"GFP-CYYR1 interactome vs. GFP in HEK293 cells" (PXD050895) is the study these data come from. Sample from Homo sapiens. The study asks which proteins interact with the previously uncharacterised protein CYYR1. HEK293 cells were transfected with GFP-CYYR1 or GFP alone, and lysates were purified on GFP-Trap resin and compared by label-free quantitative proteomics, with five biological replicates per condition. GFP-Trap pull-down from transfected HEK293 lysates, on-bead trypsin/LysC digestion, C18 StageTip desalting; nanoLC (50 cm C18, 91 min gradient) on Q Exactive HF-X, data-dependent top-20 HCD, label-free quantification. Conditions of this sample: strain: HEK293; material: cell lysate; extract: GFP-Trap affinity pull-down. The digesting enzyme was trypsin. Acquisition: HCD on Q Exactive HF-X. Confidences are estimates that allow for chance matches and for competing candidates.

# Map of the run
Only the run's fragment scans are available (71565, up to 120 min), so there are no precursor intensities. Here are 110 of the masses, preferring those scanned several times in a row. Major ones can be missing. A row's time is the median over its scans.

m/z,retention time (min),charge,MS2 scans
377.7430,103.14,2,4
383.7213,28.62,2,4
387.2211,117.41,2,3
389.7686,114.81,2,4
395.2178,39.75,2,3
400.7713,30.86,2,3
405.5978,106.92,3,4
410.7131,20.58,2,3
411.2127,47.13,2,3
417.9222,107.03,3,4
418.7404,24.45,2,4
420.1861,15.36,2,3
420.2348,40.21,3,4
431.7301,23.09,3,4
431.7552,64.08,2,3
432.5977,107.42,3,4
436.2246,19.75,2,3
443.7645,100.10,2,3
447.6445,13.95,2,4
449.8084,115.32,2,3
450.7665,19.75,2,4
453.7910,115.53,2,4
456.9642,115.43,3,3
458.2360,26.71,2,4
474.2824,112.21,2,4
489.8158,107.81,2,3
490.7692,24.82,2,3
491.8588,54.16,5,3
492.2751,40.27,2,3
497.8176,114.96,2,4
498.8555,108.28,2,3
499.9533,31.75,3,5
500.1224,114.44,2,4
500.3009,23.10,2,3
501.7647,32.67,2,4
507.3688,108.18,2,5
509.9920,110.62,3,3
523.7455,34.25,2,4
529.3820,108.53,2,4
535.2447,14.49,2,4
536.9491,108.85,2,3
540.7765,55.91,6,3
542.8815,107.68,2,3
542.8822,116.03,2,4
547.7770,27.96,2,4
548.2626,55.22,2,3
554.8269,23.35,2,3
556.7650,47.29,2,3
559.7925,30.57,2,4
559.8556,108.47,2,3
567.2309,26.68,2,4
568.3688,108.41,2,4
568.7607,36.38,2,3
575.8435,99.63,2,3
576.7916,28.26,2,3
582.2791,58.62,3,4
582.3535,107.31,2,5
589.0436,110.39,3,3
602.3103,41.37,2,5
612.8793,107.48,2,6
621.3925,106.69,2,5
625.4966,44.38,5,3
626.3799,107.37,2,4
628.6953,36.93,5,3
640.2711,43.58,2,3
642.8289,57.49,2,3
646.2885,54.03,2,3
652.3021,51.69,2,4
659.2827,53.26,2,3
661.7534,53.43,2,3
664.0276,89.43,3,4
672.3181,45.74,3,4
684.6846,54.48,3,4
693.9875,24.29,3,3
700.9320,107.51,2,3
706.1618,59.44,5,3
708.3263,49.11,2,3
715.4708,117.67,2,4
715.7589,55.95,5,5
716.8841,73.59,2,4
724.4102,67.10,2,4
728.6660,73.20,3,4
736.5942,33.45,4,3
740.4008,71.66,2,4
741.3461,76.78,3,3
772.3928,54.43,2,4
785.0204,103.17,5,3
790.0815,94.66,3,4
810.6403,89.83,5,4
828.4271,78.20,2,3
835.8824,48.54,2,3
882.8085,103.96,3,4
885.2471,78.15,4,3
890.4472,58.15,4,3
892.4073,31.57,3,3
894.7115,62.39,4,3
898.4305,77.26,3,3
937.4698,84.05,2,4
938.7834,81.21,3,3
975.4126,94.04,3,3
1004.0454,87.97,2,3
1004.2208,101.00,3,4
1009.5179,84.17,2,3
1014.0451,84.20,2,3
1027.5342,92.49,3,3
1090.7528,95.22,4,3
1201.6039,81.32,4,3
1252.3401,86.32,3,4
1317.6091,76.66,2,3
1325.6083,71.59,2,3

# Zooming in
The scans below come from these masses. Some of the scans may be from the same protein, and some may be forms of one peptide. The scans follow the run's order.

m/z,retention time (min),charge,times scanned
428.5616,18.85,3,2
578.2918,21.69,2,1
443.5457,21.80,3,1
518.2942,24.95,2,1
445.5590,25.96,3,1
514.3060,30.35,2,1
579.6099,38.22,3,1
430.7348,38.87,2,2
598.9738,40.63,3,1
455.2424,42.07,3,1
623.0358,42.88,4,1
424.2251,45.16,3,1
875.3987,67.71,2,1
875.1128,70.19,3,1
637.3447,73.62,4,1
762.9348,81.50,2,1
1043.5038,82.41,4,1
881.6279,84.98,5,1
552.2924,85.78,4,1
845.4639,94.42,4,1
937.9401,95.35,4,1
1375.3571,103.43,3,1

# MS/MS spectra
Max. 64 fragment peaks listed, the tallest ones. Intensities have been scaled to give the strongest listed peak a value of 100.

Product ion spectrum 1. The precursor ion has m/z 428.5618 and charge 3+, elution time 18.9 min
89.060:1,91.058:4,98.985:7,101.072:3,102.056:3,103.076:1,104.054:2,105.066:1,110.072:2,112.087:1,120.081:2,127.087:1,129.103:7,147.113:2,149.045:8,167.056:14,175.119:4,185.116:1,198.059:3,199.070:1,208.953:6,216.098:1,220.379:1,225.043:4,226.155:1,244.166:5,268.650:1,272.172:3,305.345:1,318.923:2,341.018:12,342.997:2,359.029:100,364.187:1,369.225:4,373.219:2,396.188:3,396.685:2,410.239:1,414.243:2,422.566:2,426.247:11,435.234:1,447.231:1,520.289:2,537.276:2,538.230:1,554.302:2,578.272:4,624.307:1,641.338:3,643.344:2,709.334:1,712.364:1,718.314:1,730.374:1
Peaks accounted for:
ion	m/z
y(1)	175.119
y(2)	272.172
y(3)	369.225
y(3)^2	185.116
y(4)	426.247
y(5)	554.302
y(6)	641.338
b(6)	643.344
b(7)	730.374
y(5)-NH3	537.276
y(6)-NH3	624.307
b(4)-NH3	410.239
b(7)-H2O	712.364
Q immonium	101.072
E immonium	102.056
R-NH3 immonium	112.087
Shortlist: {"KLGQSESQGPPR": "90%"}
From: 26S proteasome non-ATPase regulatory subunit 9 (PSMD9, O00233)

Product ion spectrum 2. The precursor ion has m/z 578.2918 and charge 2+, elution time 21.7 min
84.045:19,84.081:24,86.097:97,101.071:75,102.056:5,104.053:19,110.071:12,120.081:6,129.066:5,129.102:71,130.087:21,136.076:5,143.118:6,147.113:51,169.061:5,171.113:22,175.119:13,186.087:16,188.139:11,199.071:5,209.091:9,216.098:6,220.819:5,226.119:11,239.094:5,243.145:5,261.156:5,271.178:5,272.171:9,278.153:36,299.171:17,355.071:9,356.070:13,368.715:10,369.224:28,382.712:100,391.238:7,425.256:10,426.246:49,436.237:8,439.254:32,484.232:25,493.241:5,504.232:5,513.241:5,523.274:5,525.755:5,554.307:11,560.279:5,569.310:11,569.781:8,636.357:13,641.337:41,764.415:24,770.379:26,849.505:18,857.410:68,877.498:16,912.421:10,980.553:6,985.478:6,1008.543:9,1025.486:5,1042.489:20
Against scan 1, the neutral mass is about 128.09 Da lighter. Recurring here: scan 1's y(1), y(2), y(3), y(4), y(5) and y(6).
Peaks accounted for:
ion	m/z
y(1)	175.119
y(2)	272.171
y(3)	369.224
y(4)	426.246
y(5)	554.307
y(6)	641.337
y(7)	770.379
y(8)	857.410
y(9)	985.478
y(9)^2	493.241
y(10)	1042.489
b(2)	171.113
b(3)	299.171
y(9)-H2O^2	484.232
y(10)-NH3^2	513.241
a(2)	143.118
a(3)	271.178
precursor-NH3^2	569.781
E-H2O immonium	84.045
L/I immonium	86.097
Q immonium	101.071
E immonium	102.056
Shortlist: {"LGQSESQGPPR": "99%"}
From: 26S proteasome non-ATPase regulatory subunit 9 (PSMD9, O00233)
Probably co-isolated: ARAHSIQIMK, 2+, precursor 577.83. Ions: y(1) 147.113, y(2) 278.153, y(3) 391.238, b(5) 523.274, b(6) 636.357, b(7) 764.415, b(8) 877.498, b(9) 1008.543

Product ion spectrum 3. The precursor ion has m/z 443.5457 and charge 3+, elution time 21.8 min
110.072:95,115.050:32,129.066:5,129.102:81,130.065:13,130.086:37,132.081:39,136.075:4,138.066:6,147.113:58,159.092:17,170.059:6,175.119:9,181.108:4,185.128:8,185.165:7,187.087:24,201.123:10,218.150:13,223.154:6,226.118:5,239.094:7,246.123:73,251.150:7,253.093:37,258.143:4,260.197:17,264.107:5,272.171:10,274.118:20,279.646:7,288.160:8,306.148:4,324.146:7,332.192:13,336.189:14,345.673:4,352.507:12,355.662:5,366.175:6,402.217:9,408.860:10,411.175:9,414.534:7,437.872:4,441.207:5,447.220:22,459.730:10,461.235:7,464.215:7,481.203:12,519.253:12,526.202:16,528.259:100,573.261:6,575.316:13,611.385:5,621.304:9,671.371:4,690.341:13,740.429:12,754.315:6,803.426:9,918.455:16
Peaks accounted for:
ion	m/z
y(1)	147.113
y(2)	218.150
y(3)	332.192
y(4)	447.220
y(5)	575.316
y(5)^2	288.160
y(6)	690.341
y(6)^2	345.673
y(7)	803.426
y(7)^2	402.217
y(8)	918.455
y(8)^2	459.730
y(9)^2	528.259
y(9)^3	352.507
y(10)^2	621.304
y(10)^3	414.534
b(2)	274.118
b(3)	411.175
b(4)	526.202
b(6)	754.315
y(1)-H2O	129.102
y(1)-NH3	130.086
y(2)-NH3	201.123
y(5)-NH3^2	279.646
y(9)-H2O^2	519.253
a(2)	246.123
precursor-NH3^3	437.872
internal-HD	253.093
internal-WH	324.146
internal-HDI	366.175
internal-HDID	481.203
H immonium	110.072
W immonium	159.092
Shortlist: {"SWHDIDKDNAK": "99%"}
From: Protein transport protein Sec23A (SEC23A, Q15436)

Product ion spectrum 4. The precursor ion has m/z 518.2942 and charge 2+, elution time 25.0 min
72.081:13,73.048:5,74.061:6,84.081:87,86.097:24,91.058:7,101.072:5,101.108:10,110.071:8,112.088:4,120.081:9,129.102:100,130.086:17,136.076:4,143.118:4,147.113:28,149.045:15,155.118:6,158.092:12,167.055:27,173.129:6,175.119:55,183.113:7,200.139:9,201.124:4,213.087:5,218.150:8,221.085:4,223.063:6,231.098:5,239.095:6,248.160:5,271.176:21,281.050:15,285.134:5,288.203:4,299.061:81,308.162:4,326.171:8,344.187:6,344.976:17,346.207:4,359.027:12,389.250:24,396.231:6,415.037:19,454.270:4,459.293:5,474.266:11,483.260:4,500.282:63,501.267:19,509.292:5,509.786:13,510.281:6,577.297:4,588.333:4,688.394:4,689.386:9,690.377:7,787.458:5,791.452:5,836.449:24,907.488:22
Peaks accounted for:
ion	m/z
y(1)	147.113
y(2)	218.150
y(3)	346.207
y(4)	459.293
y(5)	588.333
y(6)	689.386
y(7)	836.449
y(8)	907.488
b(2)	200.139
b(5)	577.297
b(6)	690.377
y(1)-H2O	129.102
y(1)-NH3	130.086
y(2)-NH3	201.124
b(2)-NH3	183.113
a(1)	101.108
precursor-H2O^2	509.292
precursor-NH3^2	509.786
T immonium	74.061
K-NH3 immonium	84.081
L/I immonium	86.097
Q immonium	101.072
F immonium	120.081
Shortlist: {"KAFTELQAK": "99%"}
From: Prefoldin subunit 1 (PFDN1, O60925)

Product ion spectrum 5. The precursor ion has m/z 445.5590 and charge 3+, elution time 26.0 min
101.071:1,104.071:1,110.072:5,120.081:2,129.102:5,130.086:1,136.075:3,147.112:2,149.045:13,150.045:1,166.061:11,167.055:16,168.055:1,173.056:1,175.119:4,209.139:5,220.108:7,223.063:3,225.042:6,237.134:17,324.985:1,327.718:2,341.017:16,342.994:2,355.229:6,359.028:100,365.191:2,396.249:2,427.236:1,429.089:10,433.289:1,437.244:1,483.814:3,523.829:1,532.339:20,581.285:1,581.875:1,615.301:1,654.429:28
Peaks accounted for:
ion	m/z
y(1)	147.112
b(3)	365.191
b(5)	581.285
y(1)-H2O	129.102
y(1)-NH3	130.086
Q immonium	101.071
H immonium	110.072
Shortlist: {"HNIICLQNDHK": "90%"}
From: 26S proteasome non-ATPase regulatory subunit 9 (PSMD9, O00233)

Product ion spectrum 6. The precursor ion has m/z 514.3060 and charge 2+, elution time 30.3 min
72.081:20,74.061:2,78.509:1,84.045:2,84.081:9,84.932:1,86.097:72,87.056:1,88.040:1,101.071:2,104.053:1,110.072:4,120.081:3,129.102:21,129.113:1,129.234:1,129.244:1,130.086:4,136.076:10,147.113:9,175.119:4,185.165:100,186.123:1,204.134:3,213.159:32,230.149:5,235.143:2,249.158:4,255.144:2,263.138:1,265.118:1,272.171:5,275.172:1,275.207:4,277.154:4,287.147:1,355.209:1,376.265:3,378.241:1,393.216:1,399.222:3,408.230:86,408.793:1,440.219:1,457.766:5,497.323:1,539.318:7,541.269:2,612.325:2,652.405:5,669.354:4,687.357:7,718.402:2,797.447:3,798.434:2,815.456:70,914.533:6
Peaks accounted for:
ion	m/z
y(1)	147.113
y(2)	204.134
y(3)	275.172
y(6)	718.402
y(7)	815.456
y(7)^2	408.230
y(8)	914.533
y(8)^2	457.766
b(2)	213.159
y(1)-H2O	129.102
y(1)-NH3	130.086
y(2)-H2O	186.123
y(7)-H2O	797.447
y(7)-NH3	798.434
y(7)-H2O^2	399.222
a(2)	185.165
internal-PTR	355.209
internal-PTRWA	612.325
internal-PTRWAG	669.354
V immonium	72.081
T immonium	74.061
K-NH3 immonium	84.081
L/I immonium	86.097
R immonium	129.113
Shortlist: {"LVPTRWAGK": "99%"}
From: 26S proteasome non-ATPase regulatory subunit 9 (PSMD9, O00233)

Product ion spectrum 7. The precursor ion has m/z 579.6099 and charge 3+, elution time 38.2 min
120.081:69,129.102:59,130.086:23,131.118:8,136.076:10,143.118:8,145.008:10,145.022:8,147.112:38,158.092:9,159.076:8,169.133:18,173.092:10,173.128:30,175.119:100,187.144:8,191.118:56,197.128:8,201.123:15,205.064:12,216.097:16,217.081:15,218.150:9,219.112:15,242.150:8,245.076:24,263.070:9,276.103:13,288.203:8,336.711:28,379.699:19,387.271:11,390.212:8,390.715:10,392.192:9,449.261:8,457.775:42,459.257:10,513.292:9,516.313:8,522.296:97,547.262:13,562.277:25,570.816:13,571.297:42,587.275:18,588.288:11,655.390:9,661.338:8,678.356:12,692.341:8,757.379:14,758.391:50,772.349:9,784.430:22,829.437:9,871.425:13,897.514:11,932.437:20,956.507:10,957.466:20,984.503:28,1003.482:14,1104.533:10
Peaks accounted for:
ion	m/z
y(1)	175.119
y(4)	562.277
y(5)	661.338
y(6)	758.391
y(6)^2	379.699
y(7)	829.437
y(8)	932.437
y(9)	1003.482
y(10)	1104.533
y(11)^2	588.288
b(2)	219.112
y(1)-NH3	158.092
a(2)	191.118
internal-TAC	276.103
F immonium	120.081
Y immonium	136.076
Shortlist: {"AFQNTATACAPVSHYR": "99%"}
From: Phosphorylated adapter RNA export protein (PHAX, Q9H814)

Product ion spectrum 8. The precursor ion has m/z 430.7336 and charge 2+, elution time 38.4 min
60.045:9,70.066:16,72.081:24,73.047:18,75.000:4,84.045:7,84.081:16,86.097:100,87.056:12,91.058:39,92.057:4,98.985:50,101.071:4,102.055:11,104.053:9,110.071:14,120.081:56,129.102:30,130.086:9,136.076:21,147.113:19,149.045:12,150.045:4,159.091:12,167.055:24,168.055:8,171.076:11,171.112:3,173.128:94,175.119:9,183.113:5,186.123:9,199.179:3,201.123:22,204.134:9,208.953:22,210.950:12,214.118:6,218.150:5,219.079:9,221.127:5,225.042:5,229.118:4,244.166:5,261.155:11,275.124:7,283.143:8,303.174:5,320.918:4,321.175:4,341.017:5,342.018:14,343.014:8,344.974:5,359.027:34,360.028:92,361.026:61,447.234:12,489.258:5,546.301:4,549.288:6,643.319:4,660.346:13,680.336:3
Peaks accounted for:
ion	m/z
y(1)	147.113
y(2)	261.155
y(3)	447.234
y(4)	546.301
y(5)	660.346
b(2)	201.123
y(1)-H2O	129.102
y(1)-NH3	130.086
y(5)-NH3	643.319
b(2)-H2O	183.113
a(1)	60.045
a(2)	173.128
V immonium	72.081
K-NH3 immonium	84.081
L/I immonium	86.097
N immonium	87.056
W immonium	159.091
Shortlist: {"SLNVWNK": "99%"}
From: Mitochondrial protein C2orf69 (C2orf69, Q8N8R5)

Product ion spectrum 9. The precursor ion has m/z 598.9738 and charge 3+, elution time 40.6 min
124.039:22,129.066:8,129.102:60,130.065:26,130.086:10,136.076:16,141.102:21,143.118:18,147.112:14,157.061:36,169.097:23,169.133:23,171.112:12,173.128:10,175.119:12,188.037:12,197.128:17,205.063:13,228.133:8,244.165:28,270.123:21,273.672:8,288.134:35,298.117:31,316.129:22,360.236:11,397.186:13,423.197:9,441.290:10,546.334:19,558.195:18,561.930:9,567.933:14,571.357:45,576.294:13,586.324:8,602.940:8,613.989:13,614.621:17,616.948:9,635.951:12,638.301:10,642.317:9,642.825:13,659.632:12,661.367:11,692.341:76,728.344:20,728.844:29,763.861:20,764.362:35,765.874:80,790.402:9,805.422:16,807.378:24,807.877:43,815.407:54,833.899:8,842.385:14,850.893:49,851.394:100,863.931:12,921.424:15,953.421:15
Peaks accounted for:
ion	m/z
y(1)	147.112
y(7)	805.422
y(14)^2	833.899
y(1)-H2O	129.102
y(1)-NH3	130.086
Shortlist: {"KFDEKENVSNCIQLK": "60%"}
From: Malignant T-cell-amplified sequence 1 (MCTS1, Q9ULC4), if the peptide is right

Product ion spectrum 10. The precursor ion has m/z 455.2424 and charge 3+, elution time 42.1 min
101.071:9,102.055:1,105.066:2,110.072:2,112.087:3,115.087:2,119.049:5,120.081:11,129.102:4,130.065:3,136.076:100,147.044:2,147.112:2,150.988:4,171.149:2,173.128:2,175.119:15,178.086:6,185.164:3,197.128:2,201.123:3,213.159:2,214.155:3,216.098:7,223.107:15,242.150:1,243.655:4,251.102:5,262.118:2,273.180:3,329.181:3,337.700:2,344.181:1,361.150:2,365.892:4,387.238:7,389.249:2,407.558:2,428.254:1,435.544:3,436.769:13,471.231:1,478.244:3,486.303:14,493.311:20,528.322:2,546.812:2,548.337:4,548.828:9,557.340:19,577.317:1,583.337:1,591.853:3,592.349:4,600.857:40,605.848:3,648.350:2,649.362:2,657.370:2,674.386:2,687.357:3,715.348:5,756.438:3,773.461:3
Peaks accounted for:
ion	m/z
y(1)	175.119
y(3)	389.249
y(4)	486.303
y(4)^2	243.655
y(5)	649.362
b(4)	471.231
b(6)	715.348
a(1)	101.071
a(6)	687.357
E immonium	102.055
R-NH3 immonium	112.087
F immonium	120.081
Y immonium	136.076
Shortlist: {"QREGPFYPTLR": "99%"}
From: Malignant T-cell-amplified sequence 1 (MCTS1, Q9ULC4)

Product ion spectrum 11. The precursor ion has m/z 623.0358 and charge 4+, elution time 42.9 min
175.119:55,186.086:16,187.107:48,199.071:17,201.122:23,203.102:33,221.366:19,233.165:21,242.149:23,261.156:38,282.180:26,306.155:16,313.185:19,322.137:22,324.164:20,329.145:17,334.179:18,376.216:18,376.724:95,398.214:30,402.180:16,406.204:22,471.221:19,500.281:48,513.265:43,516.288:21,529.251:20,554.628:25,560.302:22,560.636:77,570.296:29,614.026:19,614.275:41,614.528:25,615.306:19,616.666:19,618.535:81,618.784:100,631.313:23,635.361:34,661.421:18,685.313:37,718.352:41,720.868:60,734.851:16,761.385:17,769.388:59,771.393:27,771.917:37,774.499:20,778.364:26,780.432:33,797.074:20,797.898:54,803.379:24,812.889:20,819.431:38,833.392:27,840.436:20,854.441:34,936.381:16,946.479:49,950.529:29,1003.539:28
Peaks accounted for:
ion	m/z
y(3)	261.156
y(4)	398.214
y(5)	529.251
y(8)	936.381
y(2)-NH3	187.107
y(7)-H2O^2	402.180
b(2)-H2O	199.071
precursor-H2O^4	618.535
precursor-NH3^4	618.784
Shortlist: {"ESQEHTKDLDKELDEYMHGGK": "60%", "TTQWHRPSLM(+15.99)DVSSESDNNIR": "20%"}
More than one sequence is compatible with the scan.
From: Phosphorylated adapter RNA export protein (PHAX, Q9H814), if the peptide is right

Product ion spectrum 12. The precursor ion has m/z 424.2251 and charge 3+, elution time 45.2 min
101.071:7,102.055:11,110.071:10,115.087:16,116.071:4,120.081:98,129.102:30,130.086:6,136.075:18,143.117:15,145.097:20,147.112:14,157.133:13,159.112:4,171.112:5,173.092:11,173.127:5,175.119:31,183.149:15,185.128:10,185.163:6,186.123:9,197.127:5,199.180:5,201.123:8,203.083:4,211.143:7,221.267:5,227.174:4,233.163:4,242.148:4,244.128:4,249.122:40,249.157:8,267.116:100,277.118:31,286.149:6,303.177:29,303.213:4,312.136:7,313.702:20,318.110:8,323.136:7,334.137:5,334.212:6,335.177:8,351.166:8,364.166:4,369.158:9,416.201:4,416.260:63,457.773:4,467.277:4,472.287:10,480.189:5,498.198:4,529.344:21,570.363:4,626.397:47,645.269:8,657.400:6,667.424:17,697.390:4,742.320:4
Peaks accounted for:
ion	m/z
y(1)	175.119
y(3)	416.260
y(4)	529.344
y(5)	657.400
b(7)	742.320
a(1)	102.055
a(2)	173.092
Q immonium	101.071
Shortlist: {"EAGMQPQLQIR": "70%", "EAGMQPQLIQR": "20%"}
Two adjacent residues could be the other way round.
From: Hypoxia up-regulated protein 1 (HYOU1, Q9Y4L1), if the peptide is right

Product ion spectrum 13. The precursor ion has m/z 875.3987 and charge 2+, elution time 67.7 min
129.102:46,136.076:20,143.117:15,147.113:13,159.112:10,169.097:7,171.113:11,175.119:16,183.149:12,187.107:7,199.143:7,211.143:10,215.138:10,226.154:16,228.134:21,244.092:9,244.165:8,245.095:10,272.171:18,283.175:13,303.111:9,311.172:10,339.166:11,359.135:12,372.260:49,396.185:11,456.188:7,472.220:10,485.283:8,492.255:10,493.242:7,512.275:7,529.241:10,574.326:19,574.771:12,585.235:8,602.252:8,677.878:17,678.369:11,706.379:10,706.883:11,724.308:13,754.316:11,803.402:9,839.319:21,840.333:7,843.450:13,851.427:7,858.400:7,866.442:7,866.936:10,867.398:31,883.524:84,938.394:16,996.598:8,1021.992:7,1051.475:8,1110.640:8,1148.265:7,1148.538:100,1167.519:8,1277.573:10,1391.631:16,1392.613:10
Peaks accounted for:
ion	m/z
y(1)	175.119
y(2)	272.171
y(4)	492.255
y(6)	724.308
y(7)	839.319
y(8)	938.394
y(9)	1051.475
y(10)	1148.538
y(10)^2	574.771
y(11)	1277.573
y(12)	1391.631
b(2)	171.113
b(3)	228.134
b(6)	602.252
b(5)-NH3	456.188
b(6)-NH3	585.235
a(2)	143.117
internal-GMN	303.111
Y immonium	136.076
Shortlist: {"GIGMNEPLVDCEGYPR": "99%"}
From: 26S proteasome non-ATPase regulatory subunit 9 (PSMD9, O00233)

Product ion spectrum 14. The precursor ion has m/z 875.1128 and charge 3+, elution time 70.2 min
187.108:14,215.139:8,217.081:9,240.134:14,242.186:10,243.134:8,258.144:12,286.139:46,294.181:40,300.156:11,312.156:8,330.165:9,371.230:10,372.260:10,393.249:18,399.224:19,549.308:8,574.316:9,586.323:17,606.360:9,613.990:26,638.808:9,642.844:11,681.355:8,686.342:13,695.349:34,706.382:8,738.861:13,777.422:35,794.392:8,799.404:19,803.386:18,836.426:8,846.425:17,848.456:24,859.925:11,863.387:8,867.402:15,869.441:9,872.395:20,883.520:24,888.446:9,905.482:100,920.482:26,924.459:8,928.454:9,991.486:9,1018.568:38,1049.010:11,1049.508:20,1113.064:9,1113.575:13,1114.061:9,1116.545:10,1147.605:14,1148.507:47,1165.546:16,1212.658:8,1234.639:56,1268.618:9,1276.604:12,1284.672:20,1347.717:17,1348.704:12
Peaks accounted for:
ion	m/z
y(2)	294.181
y(3)	393.249
y(6)	606.360
y(8)	777.422
y(9)	848.456
y(10)	905.482
y(11)	1018.568
y(12)	1147.605
y(12)^2	574.316
y(13)	1234.639
y(14)	1347.717
y(19)^2	991.486
y(20)^2	1049.010
y(21)^2	1113.064
b(3)	286.139
b(4)	399.224
b(8)	872.395
b(10)	1148.507
b(11)	1276.604
b(11)^2	638.808
b(12)^2	695.349
b(13)^2	738.861
b(14)^2	803.386
b(15)^2	859.925
b(16)^2	888.446
b(12)-H2O^2	686.342
a(3)	258.144
a(4)	371.230
precursor-NH3^3	869.441
internal-EL-CO	215.139
internal-SE	217.081
internal-LK	242.186
internal-EL	243.134
internal-GEL	300.156
internal-ISE-H2O	312.156
internal-ISE	330.165
y(20)^2+i	1049.508
y(21)^2+i	1113.575
Shortlist: {"VGELKDDDFEKISELGAGNGGVVFK": "99%"}
From: Dual specificity mitogen-activated protein kinase kinase 1 (MAP2K1, Q02750)

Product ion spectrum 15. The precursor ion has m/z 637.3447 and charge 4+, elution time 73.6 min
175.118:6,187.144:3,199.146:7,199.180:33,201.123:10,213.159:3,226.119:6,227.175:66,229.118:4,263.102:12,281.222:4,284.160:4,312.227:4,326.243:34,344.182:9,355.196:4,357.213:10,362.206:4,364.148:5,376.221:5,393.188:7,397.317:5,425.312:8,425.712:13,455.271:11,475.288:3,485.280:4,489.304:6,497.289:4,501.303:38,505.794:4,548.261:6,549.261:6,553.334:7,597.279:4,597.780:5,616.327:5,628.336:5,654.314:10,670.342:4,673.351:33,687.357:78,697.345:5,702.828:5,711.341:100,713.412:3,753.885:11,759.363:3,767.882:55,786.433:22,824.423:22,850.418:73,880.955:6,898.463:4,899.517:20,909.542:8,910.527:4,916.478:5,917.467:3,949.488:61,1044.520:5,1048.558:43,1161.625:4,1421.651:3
Peaks accounted for:
ion	m/z
y(5)	501.303
y(6)	616.327
y(7)	673.351
y(8)	786.433
y(9)	899.517
b(2)	229.118
b(11)^2	597.780
b(12)^2	654.314
b(13)^2	711.341
b(14)^2	767.882
b(15)^2	824.423
b(16)^2	880.955
b(13)-NH3^2	702.828
b(14)-NH3^2	759.363
a(2)	201.123
internal-PSV	284.160
internal-PSVA	355.196
Shortlist: {"DLENGSHIRGDINILLIGDPSVAK": "90%"}
From: DNA replication licensing factor MCM3 (MCM3, P25205)
Probably co-isolated: LLVVYPWTQR, 2+, precursor 637.87. Ions: y(1) 175.118, b(2) 227.175, b(3) 326.243, b(4) 425.312, y(5) 687.357, y(6) 850.418, y(7) 949.488, y(8) 1048.558

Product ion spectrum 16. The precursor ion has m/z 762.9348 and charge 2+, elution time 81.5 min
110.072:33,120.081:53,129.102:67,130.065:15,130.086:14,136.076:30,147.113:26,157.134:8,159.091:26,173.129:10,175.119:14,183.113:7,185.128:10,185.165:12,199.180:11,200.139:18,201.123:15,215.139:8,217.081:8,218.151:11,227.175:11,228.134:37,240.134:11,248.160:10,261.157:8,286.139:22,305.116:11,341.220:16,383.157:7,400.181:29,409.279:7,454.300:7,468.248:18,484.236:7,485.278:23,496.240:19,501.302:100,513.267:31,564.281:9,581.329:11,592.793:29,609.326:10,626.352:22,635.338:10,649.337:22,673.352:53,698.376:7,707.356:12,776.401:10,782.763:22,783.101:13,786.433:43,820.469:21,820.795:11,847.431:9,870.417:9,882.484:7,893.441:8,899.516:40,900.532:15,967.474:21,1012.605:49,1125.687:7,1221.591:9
Relative to scan 15, this peptide measures about 1021.49 Da lighter. Recurring here: scan 15's y(5), y(7), y(8) and y(9).
Peaks accounted for:
ion	m/z
y(1)	147.113
y(2)	218.151
y(5)	501.302
y(7)	673.352
y(8)	786.433
y(9)	899.516
y(10)	1012.605
y(11)	1125.687
b(3)	286.139
b(4)	400.181
b(5)	513.267
b(6)	626.352
y(1)-H2O	129.102
y(1)-NH3	130.086
y(2)-H2O	200.139
y(2)-NH3	201.123
y(9)-NH3	882.484
b(4)-NH3	383.157
b(5)-NH3	496.240
b(6)-NH3	609.326
internal-IL-CO	199.180
internal-IL	227.175
internal-IN	228.134
internal-INI	341.220
internal-INIL	454.300
Shortlist: {"GDINILLIGDPSVAK": "99%"}
From: DNA replication licensing factor MCM3 (MCM3, P25205)

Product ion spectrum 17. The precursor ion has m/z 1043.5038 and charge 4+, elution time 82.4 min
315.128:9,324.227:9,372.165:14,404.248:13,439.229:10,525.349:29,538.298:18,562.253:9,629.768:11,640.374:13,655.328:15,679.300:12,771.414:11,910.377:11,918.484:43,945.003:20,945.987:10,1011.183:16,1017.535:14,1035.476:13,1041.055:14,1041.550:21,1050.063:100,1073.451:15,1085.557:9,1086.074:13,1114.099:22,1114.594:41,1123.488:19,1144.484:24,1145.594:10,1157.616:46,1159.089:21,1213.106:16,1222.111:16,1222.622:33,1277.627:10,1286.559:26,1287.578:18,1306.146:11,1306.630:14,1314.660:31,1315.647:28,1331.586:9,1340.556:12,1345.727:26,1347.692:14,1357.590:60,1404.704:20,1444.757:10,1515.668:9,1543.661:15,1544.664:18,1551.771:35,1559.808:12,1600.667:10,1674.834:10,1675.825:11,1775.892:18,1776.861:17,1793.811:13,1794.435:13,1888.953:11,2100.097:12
Peaks accounted for:
ion	m/z
y(4)	525.349
y(5)	640.374
y(6)	771.414
y(7)	918.484
y(8)	1017.535
y(9)	1145.594
y(11)	1345.727
y(13)	1559.808
y(14)	1674.834
y(15)	1775.892
y(16)	1888.953
y(16)^2	945.003
y(18)^2	1050.063
y(20)^2	1114.099
y(21)^2	1157.616
y(22)^2	1222.111
y(24)^2	1314.660
b(10)	1123.488
b(10)^2	562.253
b(11)	1286.559
b(12)	1357.590
b(12)^2	679.300
b(13)	1543.661
b(14)	1600.667
y(18)-H2O^2	1041.055
y(18)-NH3^2	1041.550
y(22)-H2O^2	1213.106
y(23)-NH3^2	1277.627
y(24)-NH3^2	1306.146
b(12)-NH3	1340.556
a(13)	1515.668
internal-GQE	315.128
internal-PIL	324.227
internal-WGQ	372.165
internal-PILTDD	655.328
y(20)^2+i	1114.594
y(22)^2+i	1222.622
b(13)+i	1544.664
y(14)+i	1675.825
Shortlist: {"VNPSQTHNNMYAWGQESGAPILTDDVSLQVFMDHLKK": "99%"}
From: Protein transport protein Sec23A (SEC23A, Q15436)

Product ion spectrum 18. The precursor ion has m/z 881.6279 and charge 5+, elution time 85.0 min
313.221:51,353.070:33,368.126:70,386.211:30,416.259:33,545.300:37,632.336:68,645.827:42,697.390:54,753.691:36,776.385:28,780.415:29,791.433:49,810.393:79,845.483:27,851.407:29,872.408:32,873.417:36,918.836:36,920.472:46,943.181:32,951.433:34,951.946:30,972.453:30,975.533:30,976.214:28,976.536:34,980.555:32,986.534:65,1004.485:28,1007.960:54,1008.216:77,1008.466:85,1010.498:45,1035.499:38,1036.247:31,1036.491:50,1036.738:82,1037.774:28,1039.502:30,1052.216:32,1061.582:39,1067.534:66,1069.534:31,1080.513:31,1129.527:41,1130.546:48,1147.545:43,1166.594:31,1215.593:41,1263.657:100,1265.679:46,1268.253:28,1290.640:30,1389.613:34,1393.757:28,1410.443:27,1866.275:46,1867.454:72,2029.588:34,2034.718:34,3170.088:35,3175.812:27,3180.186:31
Peaks accounted for: none
Shortlist: unknown

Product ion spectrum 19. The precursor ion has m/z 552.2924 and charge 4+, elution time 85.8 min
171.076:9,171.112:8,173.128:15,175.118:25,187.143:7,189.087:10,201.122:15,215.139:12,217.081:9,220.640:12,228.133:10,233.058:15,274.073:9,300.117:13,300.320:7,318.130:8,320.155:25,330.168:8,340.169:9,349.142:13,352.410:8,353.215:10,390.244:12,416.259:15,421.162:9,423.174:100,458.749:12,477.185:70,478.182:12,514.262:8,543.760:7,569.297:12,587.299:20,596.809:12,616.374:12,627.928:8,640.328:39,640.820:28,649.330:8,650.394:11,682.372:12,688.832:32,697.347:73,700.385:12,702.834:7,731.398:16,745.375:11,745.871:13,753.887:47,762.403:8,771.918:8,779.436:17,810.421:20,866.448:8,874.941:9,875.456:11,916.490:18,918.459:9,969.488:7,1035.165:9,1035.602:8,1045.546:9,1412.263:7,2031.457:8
Peaks accounted for:
ion	m/z
y(1)	175.118
y(3)	390.244
y(5)	650.394
y(6)	779.436
y(7)	916.490
y(7)^2	458.749
y(8)	1045.546
y(9)^2	596.809
y(10)^2	640.328
y(11)^2	697.347
y(12)^2	753.887
y(13)^2	810.421
y(14)^2	874.941
y(15)^2	918.459
b(6)	587.299
b(7)	700.385
y(6)-NH3	762.403
y(8)-H2O^2	514.262
y(11)-NH3^2	688.832
y(12)-NH3^2	745.375
y(14)-NH3^2	866.448
b(4)-H2O	353.215
b(6)-H2O	569.297
b(7)-H2O	682.372
internal-TS-H2O	171.076
internal-GL	171.112
internal-LS-CO	173.128
internal-LT-CO	187.143
internal-TS	189.087
internal-LS	201.122
internal-LT	215.139
internal-SE	217.081
internal-LN	228.133
internal-TSE-H2O	300.117
internal-TSE	318.130
y(12)-NH3^2+i	745.871
Shortlist: {"VGLTSEILNSFEHEFLSKR": "99%"}
From: DNA polymerase alpha subunit B (POLA2, Q14181)

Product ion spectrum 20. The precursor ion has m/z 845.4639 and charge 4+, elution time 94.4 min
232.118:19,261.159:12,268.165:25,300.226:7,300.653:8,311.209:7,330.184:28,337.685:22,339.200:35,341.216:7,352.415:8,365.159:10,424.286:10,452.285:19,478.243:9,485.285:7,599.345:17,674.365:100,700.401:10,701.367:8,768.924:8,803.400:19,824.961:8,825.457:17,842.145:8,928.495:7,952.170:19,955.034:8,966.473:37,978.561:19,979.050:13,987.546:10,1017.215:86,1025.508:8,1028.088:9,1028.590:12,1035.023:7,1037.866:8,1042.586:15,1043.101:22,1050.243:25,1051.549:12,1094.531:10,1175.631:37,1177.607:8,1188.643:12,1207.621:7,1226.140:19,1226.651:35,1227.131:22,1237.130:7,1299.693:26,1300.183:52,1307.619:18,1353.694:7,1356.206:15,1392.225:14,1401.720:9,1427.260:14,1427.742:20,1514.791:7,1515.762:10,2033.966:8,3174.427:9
Peaks accounted for:
ion	m/z
y(3)	365.159
y(4)	478.243
y(6)	674.365
y(6)^2	337.685
y(7)	803.400
y(8)	966.473
y(9)	1094.531
y(10)	1207.621
y(12)	1401.720
y(12)^2	701.367
y(13)	1514.791
y(20)^2	1175.631
y(21)^2	1226.140
y(22)^2	1299.693
y(25)^2	1427.260
y(27)^3	1017.215
y(28)^3	1050.243
b(3)	330.184
internal-LF	261.159
internal-PVA	268.165
internal-PIQ	339.200
internal-PVAAL	452.285
y(21)^2+i	1226.651
Shortlist: {"MVVPVAALFTPLKERPDLPPIQYEPVLCSR": "99%"}
From: Protein transport protein Sec23A (SEC23A, Q15436)

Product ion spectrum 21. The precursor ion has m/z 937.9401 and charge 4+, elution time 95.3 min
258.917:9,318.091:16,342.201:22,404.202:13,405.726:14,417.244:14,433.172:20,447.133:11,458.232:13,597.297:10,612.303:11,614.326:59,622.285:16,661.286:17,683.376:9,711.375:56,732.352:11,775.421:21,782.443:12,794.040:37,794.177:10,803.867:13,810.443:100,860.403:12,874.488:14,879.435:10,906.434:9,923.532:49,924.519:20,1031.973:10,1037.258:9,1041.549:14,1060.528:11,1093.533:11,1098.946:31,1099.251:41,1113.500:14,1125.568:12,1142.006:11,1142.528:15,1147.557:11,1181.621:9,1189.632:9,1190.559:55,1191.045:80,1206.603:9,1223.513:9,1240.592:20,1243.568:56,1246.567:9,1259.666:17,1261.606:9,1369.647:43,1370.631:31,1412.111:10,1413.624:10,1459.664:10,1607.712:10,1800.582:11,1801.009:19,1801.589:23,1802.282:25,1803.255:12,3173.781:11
Peaks accounted for:
ion	m/z
y(3)	417.244
y(6)	732.352
y(10)	1243.568
y(10)^2	622.285
y(12)	1459.664
y(13)^2	803.867
y(14)^2	860.403
y(17)^2	1031.973
y(18)^2	1113.500
y(19)^2	1142.006
y(20)^2	1190.559
y(20)^3	794.040
y(24)^2	1413.624
b(4)	458.232
b(6)	612.303
b(7)	711.375
b(8)	810.443
b(8)^2	405.726
b(9)	923.532
b(11)	1125.568
b(13)	1369.647
y(21)-NH3^2	1246.567
a(7)	683.376
internal-SDD	318.091
internal-LDL	342.201
internal-PGYD	433.172
internal-SDDE	447.133
Shortlist: {"(+42.01)-ATRSPGVVISDDEPGYDLDLFCIPNHYAEDLER": "99%"}
From: Hypoxanthine-guanine phosphoribosyltransferase (HPRT1, P00492)

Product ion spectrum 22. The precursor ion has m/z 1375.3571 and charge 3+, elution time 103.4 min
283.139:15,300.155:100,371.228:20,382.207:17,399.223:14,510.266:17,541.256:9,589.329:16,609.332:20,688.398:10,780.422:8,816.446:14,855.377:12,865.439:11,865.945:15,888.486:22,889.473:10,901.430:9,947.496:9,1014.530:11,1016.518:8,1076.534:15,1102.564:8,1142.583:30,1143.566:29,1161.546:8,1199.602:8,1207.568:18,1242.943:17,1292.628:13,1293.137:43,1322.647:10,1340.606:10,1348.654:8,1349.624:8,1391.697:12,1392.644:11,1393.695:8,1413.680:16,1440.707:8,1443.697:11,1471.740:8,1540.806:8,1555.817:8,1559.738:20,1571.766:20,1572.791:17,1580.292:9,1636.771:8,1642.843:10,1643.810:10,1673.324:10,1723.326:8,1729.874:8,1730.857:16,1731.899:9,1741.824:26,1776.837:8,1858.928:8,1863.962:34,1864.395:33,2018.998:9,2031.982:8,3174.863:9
Peaks accounted for:
ion	m/z
y(6)	589.329
y(7)	688.398
y(9)	816.446
y(10)	947.496
y(11)	1076.534
y(12)	1207.568
y(14)	1391.697
y(17)	1729.874
y(17)^2	865.439
y(22)^2	1143.566
y(25)^2	1292.628
b(3)	300.155
b(4)	399.223
b(8)	780.422
b(14)	1540.806
a(4)	371.228
internal-PGQ	283.139
internal-VPGQ	382.207
internal-PGQVQ	510.266
internal-PSNLE	541.256
internal-PGQVQV	609.332
y(17)^2+i	865.945
Shortlist: {"AIDVPGQVQVYELQPSNLEADQPLQAIMEMGAVAADKGK": "90%"}
From: BAG family molecular chaperone regulator 3 (BAG3, O95817)

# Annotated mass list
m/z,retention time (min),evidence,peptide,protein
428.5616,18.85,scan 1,KLGQSESQGPPR,PSMD9
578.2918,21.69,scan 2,LGQSESQGPPR,PSMD9
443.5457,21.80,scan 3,SWHDIDKDNAK,SEC23A
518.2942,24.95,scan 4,KAFTELQAK,PFDN1
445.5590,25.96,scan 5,HNIICLQNDHK,PSMD9
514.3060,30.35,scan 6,LVPTRWAGK,PSMD9
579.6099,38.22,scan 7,AFQNTATACAPVSHYR,PHAX
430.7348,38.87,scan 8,SLNVWNK,C2orf69
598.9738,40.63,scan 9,KFDEKENVSNCIQLK (uncertain),"MCTS1, if the peptide is right"
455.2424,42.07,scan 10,QREGPFYPTLR,MCTS1
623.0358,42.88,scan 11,ESQEHTKDLDKELDEYMHGGK (uncertain),"PHAX, if the peptide is right"
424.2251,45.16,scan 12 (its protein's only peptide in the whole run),EAGMQPQLQIR (uncertain),"HYOU1, if the peptide is right (rests on one peptide)"
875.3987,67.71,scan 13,GIGMNEPLVDCEGYPR,PSMD9
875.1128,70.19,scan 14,VGELKDDDFEKISELGAGNGGVVFK,MAP2K1
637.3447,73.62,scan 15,DLENGSHIRGDINILLIGDPSVAK,MCM3
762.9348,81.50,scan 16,GDINILLIGDPSVAK,MCM3
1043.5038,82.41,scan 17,VNPSQTHNNMYAWGQESGAPILTDDVSLQVFMDHLKK,SEC23A
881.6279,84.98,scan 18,unknown,-
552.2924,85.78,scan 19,VGLTSEILNSFEHEFLSKR,POLA2
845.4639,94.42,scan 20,MVVPVAALFTPLKERPDLPPIQYEPVLCSR,SEC23A
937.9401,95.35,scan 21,(+42.01)-ATRSPGVVISDDEPGYDLDLFCIPNHYAEDLER,HPRT1
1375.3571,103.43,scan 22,AIDVPGQVQVYELQPSNLEADQPLQAIMEMGAVAADKGK,BAG3

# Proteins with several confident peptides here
- Scans 1, 2, 5, 6 and 13: 5 peptides of 26S proteasome non-ATPase regulatory subunit 9 (PSMD9, O00233). These scans cover residues 49-64, 77-87, 123-134 and 203-211 of its 223 residues.
- Scans 3, 17 and 20: 3 peptides of Protein transport protein Sec23A (SEC23A, Q15436). These scans cover residues 34-63, 312-322 and 722-758 of its 765 residues.
- Scans 15 and 16: 2 peptides of DNA replication licensing factor MCM3 (MCM3, P25205). These scans cover residues 328-351 of its 808 residues.